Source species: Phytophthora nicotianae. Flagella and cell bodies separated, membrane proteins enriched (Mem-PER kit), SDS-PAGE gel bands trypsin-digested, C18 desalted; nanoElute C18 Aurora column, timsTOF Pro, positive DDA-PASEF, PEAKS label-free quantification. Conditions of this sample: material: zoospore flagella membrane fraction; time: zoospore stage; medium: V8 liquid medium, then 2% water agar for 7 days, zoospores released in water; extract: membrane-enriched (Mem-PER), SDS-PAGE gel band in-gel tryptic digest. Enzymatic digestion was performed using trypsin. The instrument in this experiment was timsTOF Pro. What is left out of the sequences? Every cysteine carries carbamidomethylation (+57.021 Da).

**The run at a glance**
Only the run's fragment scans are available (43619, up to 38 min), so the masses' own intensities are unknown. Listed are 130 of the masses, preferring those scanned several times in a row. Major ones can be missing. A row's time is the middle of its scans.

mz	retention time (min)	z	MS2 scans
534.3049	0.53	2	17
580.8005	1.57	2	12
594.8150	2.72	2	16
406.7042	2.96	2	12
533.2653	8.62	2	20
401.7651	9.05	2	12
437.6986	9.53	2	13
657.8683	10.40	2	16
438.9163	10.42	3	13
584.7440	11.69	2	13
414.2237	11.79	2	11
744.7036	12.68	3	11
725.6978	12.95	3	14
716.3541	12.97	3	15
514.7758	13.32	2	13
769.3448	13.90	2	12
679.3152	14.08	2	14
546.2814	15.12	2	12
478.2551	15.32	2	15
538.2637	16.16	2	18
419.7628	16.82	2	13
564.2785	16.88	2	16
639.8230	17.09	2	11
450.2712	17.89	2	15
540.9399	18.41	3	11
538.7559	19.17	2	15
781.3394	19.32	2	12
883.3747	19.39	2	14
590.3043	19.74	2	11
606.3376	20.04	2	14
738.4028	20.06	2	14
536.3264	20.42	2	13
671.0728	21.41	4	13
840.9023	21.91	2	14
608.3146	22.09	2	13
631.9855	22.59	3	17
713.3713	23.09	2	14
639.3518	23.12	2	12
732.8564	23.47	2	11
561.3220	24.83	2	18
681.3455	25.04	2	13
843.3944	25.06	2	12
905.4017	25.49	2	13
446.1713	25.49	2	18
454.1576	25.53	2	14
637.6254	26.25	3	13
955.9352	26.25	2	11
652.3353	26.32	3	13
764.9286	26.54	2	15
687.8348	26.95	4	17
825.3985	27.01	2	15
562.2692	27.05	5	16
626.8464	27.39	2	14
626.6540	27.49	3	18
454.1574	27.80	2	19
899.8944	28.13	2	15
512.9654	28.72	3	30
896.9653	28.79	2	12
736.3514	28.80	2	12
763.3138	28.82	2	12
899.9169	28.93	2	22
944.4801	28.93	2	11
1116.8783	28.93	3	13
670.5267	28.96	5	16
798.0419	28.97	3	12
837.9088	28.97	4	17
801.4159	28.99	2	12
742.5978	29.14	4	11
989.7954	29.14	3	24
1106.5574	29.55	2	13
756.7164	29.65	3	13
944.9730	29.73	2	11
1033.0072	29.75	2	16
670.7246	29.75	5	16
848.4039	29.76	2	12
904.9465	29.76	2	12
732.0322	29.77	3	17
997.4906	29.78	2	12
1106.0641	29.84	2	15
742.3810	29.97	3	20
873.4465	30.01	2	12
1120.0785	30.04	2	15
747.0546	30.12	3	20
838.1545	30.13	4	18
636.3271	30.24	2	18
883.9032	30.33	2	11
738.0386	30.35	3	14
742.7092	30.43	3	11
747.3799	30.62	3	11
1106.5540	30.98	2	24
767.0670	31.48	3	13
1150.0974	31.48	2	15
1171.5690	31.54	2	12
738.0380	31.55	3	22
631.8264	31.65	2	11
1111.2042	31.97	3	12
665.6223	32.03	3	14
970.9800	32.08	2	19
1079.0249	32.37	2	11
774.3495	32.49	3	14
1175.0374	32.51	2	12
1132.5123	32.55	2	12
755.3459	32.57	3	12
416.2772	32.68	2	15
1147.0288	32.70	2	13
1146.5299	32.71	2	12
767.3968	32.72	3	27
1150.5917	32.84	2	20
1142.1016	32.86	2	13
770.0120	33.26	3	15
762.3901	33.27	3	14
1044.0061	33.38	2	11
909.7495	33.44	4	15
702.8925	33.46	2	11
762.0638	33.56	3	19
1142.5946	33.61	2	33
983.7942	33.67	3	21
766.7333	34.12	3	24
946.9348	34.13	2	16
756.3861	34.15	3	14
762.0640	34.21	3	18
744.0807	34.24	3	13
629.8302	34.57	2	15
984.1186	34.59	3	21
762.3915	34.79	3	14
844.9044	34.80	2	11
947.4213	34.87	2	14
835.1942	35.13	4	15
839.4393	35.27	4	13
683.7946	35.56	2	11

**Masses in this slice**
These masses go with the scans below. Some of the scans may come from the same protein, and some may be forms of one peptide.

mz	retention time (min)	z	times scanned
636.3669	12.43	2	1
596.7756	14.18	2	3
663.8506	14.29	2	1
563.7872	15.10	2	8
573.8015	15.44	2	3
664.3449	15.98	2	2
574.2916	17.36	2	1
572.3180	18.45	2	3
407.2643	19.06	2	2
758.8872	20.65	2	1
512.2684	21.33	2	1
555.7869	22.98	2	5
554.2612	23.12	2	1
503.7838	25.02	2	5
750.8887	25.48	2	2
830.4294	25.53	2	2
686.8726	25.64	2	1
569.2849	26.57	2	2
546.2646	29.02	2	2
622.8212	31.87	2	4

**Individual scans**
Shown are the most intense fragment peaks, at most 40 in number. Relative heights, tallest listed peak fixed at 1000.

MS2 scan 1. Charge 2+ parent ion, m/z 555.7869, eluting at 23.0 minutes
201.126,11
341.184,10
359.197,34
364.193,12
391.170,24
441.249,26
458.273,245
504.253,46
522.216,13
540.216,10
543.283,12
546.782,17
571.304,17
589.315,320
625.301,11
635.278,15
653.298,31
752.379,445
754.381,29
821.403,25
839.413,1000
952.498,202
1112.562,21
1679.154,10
First choice: SAISYMPSVR
Certainty: 0.99
Other possibilities: none close
From: F-ATPase gamma subunit (L914_10223, W2GQV4)
Fragment annotation:
201.126,int IS
341.184,b4-H2O
359.197,b4
441.249,y4-NH3
458.273,y4
504.253,b5-H2O
546.782,p-H2O^2
571.304,y5-H2O
589.315,y5
625.301,a6
653.298,b6
752.379,y6
821.403,y7-H2O
839.413,y7
952.498,y8

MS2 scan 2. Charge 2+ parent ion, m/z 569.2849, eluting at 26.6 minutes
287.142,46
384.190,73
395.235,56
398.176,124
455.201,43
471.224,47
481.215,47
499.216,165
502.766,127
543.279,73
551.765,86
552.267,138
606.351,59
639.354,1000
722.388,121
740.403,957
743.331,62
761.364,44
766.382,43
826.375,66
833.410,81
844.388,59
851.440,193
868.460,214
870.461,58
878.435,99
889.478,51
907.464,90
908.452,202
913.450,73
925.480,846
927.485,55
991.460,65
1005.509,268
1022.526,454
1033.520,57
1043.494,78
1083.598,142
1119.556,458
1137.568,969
First choice: DPGQTPFTFK
Certainty: 0.99
Other possibilities: none close
From: peptidylprolyl isomerase (L916_09862, W2IWP3)
Fragment annotation:
384.190,int PGQT
395.235,y3
471.224,a5
499.216,b5
502.766,y9-H2O^2
639.354,y5
722.388,y6-H2O
740.403,y6
743.331,b7
826.375,b8-H2O
844.388,b8
851.440,y7-NH3
868.460,y7
907.464,y8-H2O
908.452,y8-NH3
925.480,y8
991.460,b9
1005.509,y9-NH3
1022.526,y9
1137.568,p

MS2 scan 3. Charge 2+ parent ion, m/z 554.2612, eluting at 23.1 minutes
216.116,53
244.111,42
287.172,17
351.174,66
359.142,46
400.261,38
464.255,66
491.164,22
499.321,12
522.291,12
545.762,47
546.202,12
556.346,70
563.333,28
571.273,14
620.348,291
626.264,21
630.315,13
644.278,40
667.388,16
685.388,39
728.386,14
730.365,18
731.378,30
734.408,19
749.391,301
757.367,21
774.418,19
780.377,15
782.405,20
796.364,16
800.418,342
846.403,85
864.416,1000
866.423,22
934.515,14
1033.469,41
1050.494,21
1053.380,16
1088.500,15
First choice: GWDEGVLGM[+15.9949]K
Certainty: 0.99
Other possibilities: none close
From: peptidylprolyl isomerase (L916_09862, W2IWP3)
Fragment annotation:
216.116,a2
244.111,b2
287.172,y3-CH4SO
351.174,y3
359.142,b3
400.261,y4-CH4SO
464.255,y4
545.762,p-NH3^2
563.333,y5
620.348,y6
626.264,b6-H2O
644.278,b6
731.378,y7-H2O
749.391,y7
757.367,b7
796.364,b8-H2O
800.418,y8-CH4SO
846.403,y8-H2O
864.416,y8
1033.469,y9-NH3
1050.494,y9

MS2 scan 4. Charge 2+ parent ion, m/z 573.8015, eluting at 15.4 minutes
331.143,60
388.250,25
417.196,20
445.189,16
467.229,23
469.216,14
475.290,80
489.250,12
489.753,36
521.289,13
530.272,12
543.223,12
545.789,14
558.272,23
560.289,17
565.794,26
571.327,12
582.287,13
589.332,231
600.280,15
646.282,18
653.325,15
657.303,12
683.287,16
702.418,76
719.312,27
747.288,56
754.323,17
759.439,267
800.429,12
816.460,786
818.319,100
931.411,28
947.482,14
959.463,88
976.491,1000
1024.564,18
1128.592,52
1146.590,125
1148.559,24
First choice: GLCGGINSGIAK
Certainty: 0.99
Other possibilities: none close
From: F-ATPase gamma subunit (L914_10223, W2GQV4)
Fragment annotation:
331.143,b3
417.196,a5
445.189,b5
475.290,y5
558.272,b6
571.327,y6-H2O
589.332,y6
702.418,y7
759.439,y8
816.460,y9
959.463,y10-NH3
976.491,y10
1146.590,p

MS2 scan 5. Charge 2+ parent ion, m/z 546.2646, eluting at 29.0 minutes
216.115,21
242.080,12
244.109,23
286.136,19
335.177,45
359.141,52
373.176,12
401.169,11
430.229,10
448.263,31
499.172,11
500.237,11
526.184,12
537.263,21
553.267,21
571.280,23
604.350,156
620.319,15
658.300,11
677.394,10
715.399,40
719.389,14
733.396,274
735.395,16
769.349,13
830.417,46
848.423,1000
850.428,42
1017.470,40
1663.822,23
Compared with scan 3, this peptide measures about 15.99 Da lighter. Shared peaks include that scan's b2 and b3. Shifted by that mass: that scan's y3 to 335.177, y4 to 448.263, y6 to 604.350, y7 to 733.396, y8 to 848.423.
First choice: GWDEGVLGMK
Certainty: 0.99
Other possibilities: none close
From: peptidylprolyl isomerase (L916_09862, W2IWP3)
Fragment annotation:
216.115,a2
244.109,b2
335.177,y3
359.141,b3
401.169,int DEGV
448.263,y4
537.263,p-H2O^2
604.350,y6
733.396,y7
830.417,y8-H2O
848.423,y8
1017.470,y9-NH3

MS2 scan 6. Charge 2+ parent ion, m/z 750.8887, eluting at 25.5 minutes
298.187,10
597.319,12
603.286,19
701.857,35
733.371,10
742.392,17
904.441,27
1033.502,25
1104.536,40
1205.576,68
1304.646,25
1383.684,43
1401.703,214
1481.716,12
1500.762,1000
First choice: VPVTAEEEMALSPK
Certainty: 0.90
Other possibilities: none close
From: Mitochondrial inner membrane protease ATP23 (AM587_10010921, A0A0W8CC62)
Fragment annotation:
597.319,b6
603.286,y11^2
904.441,y8
1033.502,y9
1104.536,y10
1205.576,y11
1304.646,y12
1383.684,y13-H2O
1401.703,y13
1500.762,p

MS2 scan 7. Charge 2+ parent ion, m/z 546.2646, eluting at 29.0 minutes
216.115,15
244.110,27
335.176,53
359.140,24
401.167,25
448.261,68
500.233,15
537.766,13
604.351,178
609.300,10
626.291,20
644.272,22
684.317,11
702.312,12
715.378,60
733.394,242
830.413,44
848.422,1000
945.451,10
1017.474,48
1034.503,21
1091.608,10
The same precursor as scan 5 and at about the same time. Shared peaks include that scan's b2, b3, y3, y4, y6, y7 and y8.
First choice: GWDEGVLGMK
Certainty: 0.99
Other possibilities: none close
From: peptidylprolyl isomerase (L916_09862, W2IWP3)
Fragment annotation:
216.115,a2
244.110,b2
335.176,y3
359.140,b3
401.167,int DEGV
448.261,y4
604.351,y6
644.272,b6
715.378,y7-H2O
733.394,y7
830.413,y8-H2O
848.422,y8
1017.474,y9-NH3
1034.503,y9

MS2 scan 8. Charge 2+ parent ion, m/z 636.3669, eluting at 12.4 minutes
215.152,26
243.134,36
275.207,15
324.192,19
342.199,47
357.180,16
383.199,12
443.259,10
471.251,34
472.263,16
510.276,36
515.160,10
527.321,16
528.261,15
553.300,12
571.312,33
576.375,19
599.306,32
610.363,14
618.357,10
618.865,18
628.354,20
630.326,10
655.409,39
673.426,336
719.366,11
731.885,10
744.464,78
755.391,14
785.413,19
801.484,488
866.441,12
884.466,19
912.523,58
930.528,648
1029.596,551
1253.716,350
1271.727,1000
First choice: ELVEGAPSTLKK
Certainty: 0.99
Other possibilities: none close
From: Mitochondrial inner membrane protease ATP23 (AM587_10010921, A0A0W8CC62)
Fragment annotation:
243.134,b2
275.207,y2
324.192,b3-H2O
342.199,b3
357.180,int VEGA
471.251,b4
527.321,int PSTLK
528.261,b5
571.312,a6
576.375,y5
599.306,b6
655.409,y6-H2O
673.426,y6
744.464,y7
801.484,y8
912.523,y9-H2O
930.528,y9
1029.596,y10
1271.727,p

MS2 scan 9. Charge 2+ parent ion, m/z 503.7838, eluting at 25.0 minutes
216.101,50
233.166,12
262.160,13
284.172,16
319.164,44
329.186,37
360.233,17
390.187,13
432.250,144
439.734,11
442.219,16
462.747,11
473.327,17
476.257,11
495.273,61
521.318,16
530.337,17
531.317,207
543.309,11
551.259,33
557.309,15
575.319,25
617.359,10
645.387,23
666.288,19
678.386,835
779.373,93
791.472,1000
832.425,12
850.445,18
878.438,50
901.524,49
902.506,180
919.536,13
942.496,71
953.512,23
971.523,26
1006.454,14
First choice: SQIFVIGDK
Certainty: 0.99
Other possibilities: none close
From: F-ATPase gamma subunit (L914_10223, W2GQV4)
Fragment annotation:
216.101,b2
319.164,y3
329.186,b3
360.233,int IFV
432.250,y4
476.257,b4
495.273,p-NH3^2
531.317,y5
557.309,b5-H2O
575.319,b5
678.386,y6
791.472,y7
901.524,y8-H2O
902.506,y8-NH3
919.536,y8

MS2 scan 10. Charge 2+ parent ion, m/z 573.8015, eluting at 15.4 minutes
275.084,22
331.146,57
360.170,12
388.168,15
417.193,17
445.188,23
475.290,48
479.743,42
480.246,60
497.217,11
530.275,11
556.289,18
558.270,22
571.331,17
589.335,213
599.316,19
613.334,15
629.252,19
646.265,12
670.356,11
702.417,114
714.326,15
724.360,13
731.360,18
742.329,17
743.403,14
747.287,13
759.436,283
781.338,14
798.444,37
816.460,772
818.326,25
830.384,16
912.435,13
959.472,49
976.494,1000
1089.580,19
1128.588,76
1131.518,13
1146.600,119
The same precursor as scan 4 and at about the same time. Shared peaks include that scan's b5, b6, y5, y6, y7, y8, y9 and y10.
First choice: GLCGGINSGIAK
Certainty: 0.99
Other possibilities: none close
From: F-ATPase gamma subunit (L914_10223, W2GQV4)
Fragment annotation:
275.084,int CGG
331.146,b3
360.170,a4
388.168,b4
417.193,a5
445.188,b5
475.290,y5
479.743,y10-H2O^2
530.275,a6
558.270,b6
571.331,y6-H2O
589.335,y6
702.417,y7
742.329,b8-NH3
759.436,y8
798.444,y9-H2O
816.460,y9
912.435,b10-NH3
959.472,y10-NH3
976.494,y10
1089.580,y11
1146.600,p

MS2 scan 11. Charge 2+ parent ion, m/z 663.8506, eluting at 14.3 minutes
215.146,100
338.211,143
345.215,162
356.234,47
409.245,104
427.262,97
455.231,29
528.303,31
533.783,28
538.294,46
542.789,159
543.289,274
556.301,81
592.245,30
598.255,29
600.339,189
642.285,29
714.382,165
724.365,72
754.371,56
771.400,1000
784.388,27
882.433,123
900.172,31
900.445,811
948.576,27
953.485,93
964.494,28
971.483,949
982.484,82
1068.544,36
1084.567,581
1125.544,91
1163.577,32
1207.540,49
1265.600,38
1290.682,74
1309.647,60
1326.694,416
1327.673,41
First choice: EILAEGNGPTPTK
Certainty: 0.99
Other possibilities: none close
From: peptidylprolyl isomerase (L916_09862, W2IWP3)
Fragment annotation:
338.211,b3-H2O
345.215,y3
409.245,b4-H2O
427.262,b4
528.303,a5
533.783,y11-H2O^2
538.294,b5-H2O
542.789,y11^2
556.301,b5
600.339,y6
714.382,y7
754.371,y8-NH3
771.400,y8
784.388,b8
882.433,y9-H2O
900.445,y9
971.483,y10
982.484,b10
1084.567,y11
1326.694,p

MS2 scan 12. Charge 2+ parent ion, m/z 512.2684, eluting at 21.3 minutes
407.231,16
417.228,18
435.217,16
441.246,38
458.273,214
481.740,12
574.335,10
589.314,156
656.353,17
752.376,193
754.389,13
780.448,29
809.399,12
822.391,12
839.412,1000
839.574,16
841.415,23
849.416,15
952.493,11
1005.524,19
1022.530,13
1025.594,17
Relative to scan 1, the neutral mass is about 87.04 Da lighter. Shared peaks include that scan's y4, y5, y6, y7 and y8.
First choice: AISYMPSVR
Certainty: 0.99
Other possibilities: none close
From: F-ATPase gamma subunit (L914_10223, W2GQV4)
Fragment annotation:
441.246,y4-NH3
458.273,y4
589.314,y5
752.376,y6
839.412,y7
849.416,b8
952.493,y8

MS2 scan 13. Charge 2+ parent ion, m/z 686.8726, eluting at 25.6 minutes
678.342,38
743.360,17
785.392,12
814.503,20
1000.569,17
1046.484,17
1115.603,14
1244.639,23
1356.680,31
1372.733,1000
First choice: KEDADALIEQLK
Certainty: 0.90
Other possibilities: none close
From: Mitochondrial inner membrane protease ATP23 (AM587_10010921, A0A0W8CC62)
Fragment annotation:
743.360,b7
814.503,y7
1000.569,y9
1115.603,y10
1244.639,y11
1372.733,p

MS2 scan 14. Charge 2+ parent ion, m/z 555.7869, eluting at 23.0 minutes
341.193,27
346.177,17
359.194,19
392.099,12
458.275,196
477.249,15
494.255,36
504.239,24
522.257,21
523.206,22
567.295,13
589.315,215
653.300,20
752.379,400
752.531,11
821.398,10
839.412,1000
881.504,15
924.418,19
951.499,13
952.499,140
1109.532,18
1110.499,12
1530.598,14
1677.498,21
Same precursor as scan 1 and at about the same time. Recurring here: scan 1's b4, b6, y4, y5, y6, y7 and y8.
First choice: SAISYMPSVR
Certainty: 0.99
Other possibilities: none close
From: F-ATPase gamma subunit (L914_10223, W2GQV4)
Fragment annotation:
359.194,b4
458.275,y4
522.257,b5
589.315,y5
653.300,b6
752.379,y6
821.398,y7-H2O
839.412,y7
952.499,y8

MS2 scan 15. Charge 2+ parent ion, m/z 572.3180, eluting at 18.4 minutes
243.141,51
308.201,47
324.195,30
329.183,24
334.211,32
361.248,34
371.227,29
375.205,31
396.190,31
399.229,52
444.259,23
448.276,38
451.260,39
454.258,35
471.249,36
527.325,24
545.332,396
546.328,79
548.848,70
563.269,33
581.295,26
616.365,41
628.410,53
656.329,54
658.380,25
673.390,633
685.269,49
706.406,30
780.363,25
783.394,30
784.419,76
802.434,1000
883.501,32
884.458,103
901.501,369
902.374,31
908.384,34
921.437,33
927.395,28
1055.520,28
Compared with scan 8, the neutral mass is about 128.10 Da lighter. The peaks in common include that scan's b4. Moved by the same mass: that scan's y5 to 448.276 (y4 here), y6 to 545.332 (y5 here), y7 to 616.365 (y6 here), y8 to 673.390 (y7 here), y9 to 802.434 (y8 here).
First choice: ELVEGAPSTLK
Certainty: 0.99
Other possibilities: none close
From: Mitochondrial inner membrane protease ATP23 (AM587_10010921, A0A0W8CC62)
Fragment annotation:
324.195,b3-H2O
361.248,y3
399.229,int LVEG
448.276,y4
451.260,y9^2
471.249,b4
527.325,y5-H2O
545.332,y5
581.295,b6-H2O
616.365,y6
673.390,y7
783.394,b8
784.419,y8-H2O
802.434,y8
883.501,y9-H2O
884.458,y9-NH3
901.501,y9

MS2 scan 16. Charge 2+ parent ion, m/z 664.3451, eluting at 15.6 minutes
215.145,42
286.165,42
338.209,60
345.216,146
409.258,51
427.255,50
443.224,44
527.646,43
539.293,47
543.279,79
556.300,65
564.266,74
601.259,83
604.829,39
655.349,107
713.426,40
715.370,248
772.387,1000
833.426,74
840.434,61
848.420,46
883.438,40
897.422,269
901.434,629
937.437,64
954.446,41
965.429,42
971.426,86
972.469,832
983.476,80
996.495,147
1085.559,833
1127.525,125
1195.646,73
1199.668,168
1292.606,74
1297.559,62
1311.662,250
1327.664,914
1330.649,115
Compared with scan 11, this peptide measures about 0.99 Da heavier. Shared peaks include scan 11's b4, b5 and y3. Shifted by that mass: scan 11's b10 to 983.476, y7 to 715.370, y8 to 772.387, y9 to 901.434, y10 to 972.469.
First choice: EILAEGN[+0.9840]GPTPTK
Certainty: 0.95
Other possibilities: none close
From: peptidylprolyl isomerase (L916_09862, W2IWP3)
Fragment annotation:
338.209,b3-H2O
345.216,y3
427.255,b4
543.279,y11^2
556.300,b5
655.349,p-H2O^2
715.370,y7
772.387,y8
901.434,y9
954.446,y10-H2O
972.469,y10
983.476,b10
1085.559,y11

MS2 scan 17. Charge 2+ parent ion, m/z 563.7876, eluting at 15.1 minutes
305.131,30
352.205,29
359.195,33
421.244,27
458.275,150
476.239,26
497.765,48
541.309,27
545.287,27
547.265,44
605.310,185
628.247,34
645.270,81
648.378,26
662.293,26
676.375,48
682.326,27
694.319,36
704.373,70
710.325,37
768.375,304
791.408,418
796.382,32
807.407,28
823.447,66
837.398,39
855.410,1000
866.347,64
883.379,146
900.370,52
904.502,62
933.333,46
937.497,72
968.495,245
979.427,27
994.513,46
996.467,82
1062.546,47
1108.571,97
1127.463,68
Compared with scan 1, the neutral mass is about 16.00 Da heavier. The peaks in common include that scan's b4 and y4. Moved by the same mass: that scan's y5 to 605.310, y6 to 768.375, y7 to 855.410, y8 to 968.495.
First choice: SAISYM[+15.9949]PSVR
Certainty: 0.99
Other possibilities: none close
From: F-ATPase gamma subunit (L914_10223, W2GQV4)
Fragment annotation:
359.195,b4
458.275,y4
476.239,y8-NH3^2
541.309,y5-CH4SO
605.310,y5
704.373,y6-CH4SO
768.375,y6
791.408,y7-CH4SO
837.398,y7-H2O
855.410,y7
968.495,y8

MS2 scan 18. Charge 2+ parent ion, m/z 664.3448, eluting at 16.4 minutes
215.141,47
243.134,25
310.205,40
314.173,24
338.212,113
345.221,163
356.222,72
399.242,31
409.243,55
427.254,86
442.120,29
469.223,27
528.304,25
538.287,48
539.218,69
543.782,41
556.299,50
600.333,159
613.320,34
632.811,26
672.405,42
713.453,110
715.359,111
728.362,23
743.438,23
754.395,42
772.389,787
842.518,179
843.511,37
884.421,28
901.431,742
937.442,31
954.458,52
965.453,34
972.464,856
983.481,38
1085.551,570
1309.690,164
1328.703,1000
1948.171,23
Same precursor as scan 16. Recurring here: scan 16's b4, b5, b10, y7, y8, y9, y10 and y11.
First choice: EILAEGN[+0.9840]GPTPTK
Certainty: 0.99
Other possibilities: none close
From: peptidylprolyl isomerase (L916_09862, W2IWP3)
Fragment annotation:
215.141,a2
243.134,b2
314.173,int LAE
338.212,b3-H2O
356.222,b3
409.243,b4-H2O
427.254,b4
528.304,a5
538.287,b5-H2O
556.299,b5
600.333,y6
613.320,b6
715.359,y7
772.389,y8
901.431,y9
954.458,y10-H2O
965.453,b10-H2O
972.464,y10
983.481,b10
1085.551,y11

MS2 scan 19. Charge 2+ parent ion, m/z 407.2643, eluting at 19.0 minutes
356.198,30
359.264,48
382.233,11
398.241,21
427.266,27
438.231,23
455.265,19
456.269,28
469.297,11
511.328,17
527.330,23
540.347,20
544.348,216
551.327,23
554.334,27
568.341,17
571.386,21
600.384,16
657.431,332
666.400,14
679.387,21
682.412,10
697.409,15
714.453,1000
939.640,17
First choice: VGLGQVIK
Certainty: 0.99
Other possibilities: none close
From: peptidylprolyl isomerase (L916_09862, W2IWP3)
Fragment annotation:
359.264,y3
398.241,int LGQV
427.266,a5
438.231,b5-NH3
455.265,b5
544.348,y5
554.334,b6
657.431,y6
714.453,y7

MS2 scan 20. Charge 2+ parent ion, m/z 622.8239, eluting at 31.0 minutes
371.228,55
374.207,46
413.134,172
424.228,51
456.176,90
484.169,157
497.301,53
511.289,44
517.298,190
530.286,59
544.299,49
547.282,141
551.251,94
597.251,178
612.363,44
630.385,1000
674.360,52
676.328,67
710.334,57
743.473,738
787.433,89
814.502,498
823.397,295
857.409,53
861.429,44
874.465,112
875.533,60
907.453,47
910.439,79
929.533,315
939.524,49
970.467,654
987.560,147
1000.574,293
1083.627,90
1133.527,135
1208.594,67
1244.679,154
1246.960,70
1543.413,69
First choice: EDADALIEQLK
Certainty: 0.99
Other possibilities: none close
From: Mitochondrial inner membrane protease ATP23 (AM587_10010921, A0A0W8CC62)
Fragment annotation:
371.228,y3-NH3
413.134,b4-H2O
484.169,b5-H2O
517.298,y4
597.251,b6-H2O
612.363,y5-H2O
630.385,y5
710.334,b7-H2O
743.473,y6
814.502,y7
929.533,y8
1000.574,y9
Likely co-fragmented peptide: IYFFESDVAR/2 at m/z 623.81, with b3 424.228, y5 547.282, y6 676.328, y7 823.397, y8 970.467, y9 1133.527

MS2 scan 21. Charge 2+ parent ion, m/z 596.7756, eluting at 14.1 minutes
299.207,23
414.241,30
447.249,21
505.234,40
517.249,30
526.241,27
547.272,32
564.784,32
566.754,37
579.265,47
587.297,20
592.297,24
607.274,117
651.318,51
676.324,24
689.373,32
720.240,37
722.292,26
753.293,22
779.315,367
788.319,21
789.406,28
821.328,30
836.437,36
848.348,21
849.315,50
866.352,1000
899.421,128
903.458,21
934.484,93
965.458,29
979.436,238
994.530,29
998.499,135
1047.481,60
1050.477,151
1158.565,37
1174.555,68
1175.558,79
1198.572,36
First choice: AAALSGDCNWK
Certainty: 0.99
Other possibilities: none close
From: Mitochondrial inner membrane protease ATP23 (AM587_10010921, A0A0W8CC62)
Fragment annotation:
414.241,b5
607.274,y4
722.292,y5
779.315,y6
848.348,y7-H2O
849.315,y7-NH3
866.352,y7
979.436,y8
1050.477,y9

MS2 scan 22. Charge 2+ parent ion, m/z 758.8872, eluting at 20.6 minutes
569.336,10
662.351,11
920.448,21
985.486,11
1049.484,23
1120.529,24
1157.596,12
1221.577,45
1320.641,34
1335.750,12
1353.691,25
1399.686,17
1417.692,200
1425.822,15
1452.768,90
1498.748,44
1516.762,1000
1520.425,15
Relative to scan 6, this peptide measures about 16.00 Da heavier. Moved by the same mass: scan 6's y8 to 920.448, y9 to 1049.484, y10 to 1120.529, y11 to 1221.577, y12 to 1320.641.
First choice: VPVTAEEEM[+15.9949]ALSPK
Certainty: 0.99
Other possibilities: none close
From: Mitochondrial inner membrane protease ATP23 (AM587_10010921, A0A0W8CC62)
Fragment annotation:
662.351,y6
920.448,y8
985.486,y9-CH4SO
1049.484,y9
1120.529,y10
1221.577,y11
1320.641,y12
1353.691,y13-CH4SO
1399.686,y13-H2O
1417.692,y13
1516.762,p

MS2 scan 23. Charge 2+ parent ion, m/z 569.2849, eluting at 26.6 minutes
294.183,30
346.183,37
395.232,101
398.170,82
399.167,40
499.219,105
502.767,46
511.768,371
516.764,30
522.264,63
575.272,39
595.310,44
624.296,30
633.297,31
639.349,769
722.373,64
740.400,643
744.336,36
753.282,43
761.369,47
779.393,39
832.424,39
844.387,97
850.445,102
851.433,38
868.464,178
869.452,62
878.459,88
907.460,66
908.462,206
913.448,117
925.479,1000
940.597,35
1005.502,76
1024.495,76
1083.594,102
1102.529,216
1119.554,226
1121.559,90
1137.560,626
Same precursor as scan 2 and at about the same time. Recurring here: scan 2's b5, b8, y3, y5, y6, y7 and y8.
First choice: DPGQTPFTFK
Certainty: 0.99
Other possibilities: none close
From: peptidylprolyl isomerase (L916_09862, W2IWP3)
Fragment annotation:
294.183,y2
395.232,y3
398.170,b4
499.219,b5
502.767,y9-H2O^2
511.768,y9^2
639.349,y5
740.400,y6
844.387,b8
850.445,y7-H2O
851.433,y7-NH3
868.464,y7
907.460,y8-H2O
908.462,y8-NH3
925.479,y8
1005.502,y9-NH3
1137.560,p

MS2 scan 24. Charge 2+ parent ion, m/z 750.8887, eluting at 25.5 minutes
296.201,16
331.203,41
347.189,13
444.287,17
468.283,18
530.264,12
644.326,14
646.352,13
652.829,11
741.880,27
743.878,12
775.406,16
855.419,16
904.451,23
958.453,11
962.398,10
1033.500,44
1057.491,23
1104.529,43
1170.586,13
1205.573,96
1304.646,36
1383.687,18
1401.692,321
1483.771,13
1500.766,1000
The same precursor as scan 6 and at about the same time. Shared peaks include scan 6's y8, y9, y10, y11, y12 and y13.
First choice: VPVTAEEEMALSPK
Certainty: 0.99
Other possibilities: none close
From: Mitochondrial inner membrane protease ATP23 (AM587_10010921, A0A0W8CC62)
Fragment annotation:
296.201,b3
331.203,y3
444.287,y4
468.283,b5
644.326,y12-NH3^2
646.352,y6
652.829,y12^2
741.880,p-H2O^2
775.406,y7
855.419,b8
904.451,y8
1033.500,y9
1057.491,b10
1104.529,y10
1170.586,b11
1205.573,y11
1304.646,y12
1383.687,y13-H2O
1401.692,y13
1500.766,p

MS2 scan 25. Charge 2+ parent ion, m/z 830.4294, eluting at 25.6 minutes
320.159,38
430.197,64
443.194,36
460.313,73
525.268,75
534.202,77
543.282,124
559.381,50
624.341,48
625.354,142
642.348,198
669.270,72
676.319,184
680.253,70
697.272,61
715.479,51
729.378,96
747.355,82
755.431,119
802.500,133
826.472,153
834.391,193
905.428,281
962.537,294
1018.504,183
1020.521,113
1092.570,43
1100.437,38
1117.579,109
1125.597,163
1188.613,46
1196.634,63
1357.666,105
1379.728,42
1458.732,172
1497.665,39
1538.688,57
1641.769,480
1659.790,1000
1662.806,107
First choice: SAIAEAVIASAPSESEK
Certainty: 0.90
Other possibilities: none close
From: F-ATPase gamma subunit (L914_10223, W2GQV4)
Fragment annotation:
525.268,b6-H2O
543.282,b6
624.341,b7-H2O
642.348,b7
676.319,y6
747.355,y7
755.431,b8
826.472,b9
834.391,y8
905.428,y9
1018.504,y10
1117.579,y11
1188.613,y12

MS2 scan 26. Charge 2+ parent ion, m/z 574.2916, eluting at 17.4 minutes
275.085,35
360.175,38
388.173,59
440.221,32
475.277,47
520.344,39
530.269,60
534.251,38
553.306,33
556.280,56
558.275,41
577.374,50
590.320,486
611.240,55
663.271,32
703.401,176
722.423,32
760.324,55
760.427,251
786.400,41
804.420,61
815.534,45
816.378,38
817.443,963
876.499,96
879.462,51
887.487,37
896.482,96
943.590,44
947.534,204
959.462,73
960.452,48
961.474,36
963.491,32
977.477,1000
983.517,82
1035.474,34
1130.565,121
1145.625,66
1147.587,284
Compared with scan 4, the neutral mass is about 0.98 Da heavier. The peaks in common include scan 4's b6. Shifted by that mass: scan 4's y6 to 590.320, y7 to 703.401, y8 to 760.427, y9 to 817.443, y10 to 977.477.
First choice: GLCGGIN[+0.9840]SGIAK
Certainty: 0.90
Other possibilities: none close
From: F-ATPase gamma subunit (L914_10223, W2GQV4)
Fragment annotation:
388.173,b4
558.275,b6
590.320,y6
703.401,y7
760.324,b8
760.427,y8
817.443,y9
959.462,y10-H2O
960.452,y10-NH3
977.477,y10
1147.587,p

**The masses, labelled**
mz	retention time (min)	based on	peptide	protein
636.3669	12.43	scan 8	ELVEGAPSTLKK	Mitochondrial inner membrane protease ATP23 (A0A0W8CC62)
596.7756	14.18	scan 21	AAALSGDCNWK	Mitochondrial inner membrane protease ATP23 (A0A0W8CC62)
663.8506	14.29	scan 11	EILAEGNGPTPTK	peptidylprolyl isomerase (W2IWP3)
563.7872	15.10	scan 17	SAISYM[+15.9949]PSVR	F-ATPase gamma subunit (W2GQV4)
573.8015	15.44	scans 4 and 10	GLCGGINSGIAK	F-ATPase gamma subunit (W2GQV4)
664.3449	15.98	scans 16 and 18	EILAEGN[+0.9840]GPTPTK	peptidylprolyl isomerase (W2IWP3)
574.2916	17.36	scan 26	GLCGGIN[+0.9840]SGIAK	F-ATPase gamma subunit (W2GQV4)
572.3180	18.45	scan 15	ELVEGAPSTLK	Mitochondrial inner membrane protease ATP23 (A0A0W8CC62)
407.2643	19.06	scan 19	VGLGQVIK	peptidylprolyl isomerase (W2IWP3)
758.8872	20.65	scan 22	VPVTAEEEM[+15.9949]ALSPK	Mitochondrial inner membrane protease ATP23 (A0A0W8CC62)
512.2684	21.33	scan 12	AISYMPSVR	F-ATPase gamma subunit (W2GQV4)
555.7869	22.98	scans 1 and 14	SAISYMPSVR	F-ATPase gamma subunit (W2GQV4)
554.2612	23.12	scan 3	GWDEGVLGM[+15.9949]K	peptidylprolyl isomerase (W2IWP3)
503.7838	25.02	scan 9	SQIFVIGDK	F-ATPase gamma subunit (W2GQV4)
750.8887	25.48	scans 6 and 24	VPVTAEEEMALSPK	Mitochondrial inner membrane protease ATP23 (A0A0W8CC62)
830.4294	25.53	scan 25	SAIAEAVIASAPSESEK	F-ATPase gamma subunit (W2GQV4)
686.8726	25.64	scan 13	KEDADALIEQLK	Mitochondrial inner membrane protease ATP23 (A0A0W8CC62)
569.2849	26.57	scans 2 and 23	DPGQTPFTFK	peptidylprolyl isomerase (W2IWP3)
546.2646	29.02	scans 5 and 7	GWDEGVLGMK	peptidylprolyl isomerase (W2IWP3)
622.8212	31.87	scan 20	EDADALIEQLK	Mitochondrial inner membrane protease ATP23 (A0A0W8CC62)

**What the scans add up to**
- Scans 1, 4, 9, 10, 12, 14, 17, 25 and 26: 5 peptides of F-ATPase gamma subunit (L914_10223, W2GQV4). These scans cover residues 108-119, 132-140, 171-187 and 197-206 of its 304 residues.
- Scans 2, 3, 5, 7, 11, 16, 18, 19 and 23: 4 peptides of peptidylprolyl isomerase (L916_09862, W2IWP3). These scans cover residues 6-18 and 44-71 of its 124 residues.
- Scans 6, 8, 13, 15, 20, 21, 22 and 24: 6 peptides of Mitochondrial inner membrane protease ATP23 (AM587_10010921, A0A0W8CC62). These scans cover residues 38-51, 143-154, 158-169 and 300-310 of its 368 residues.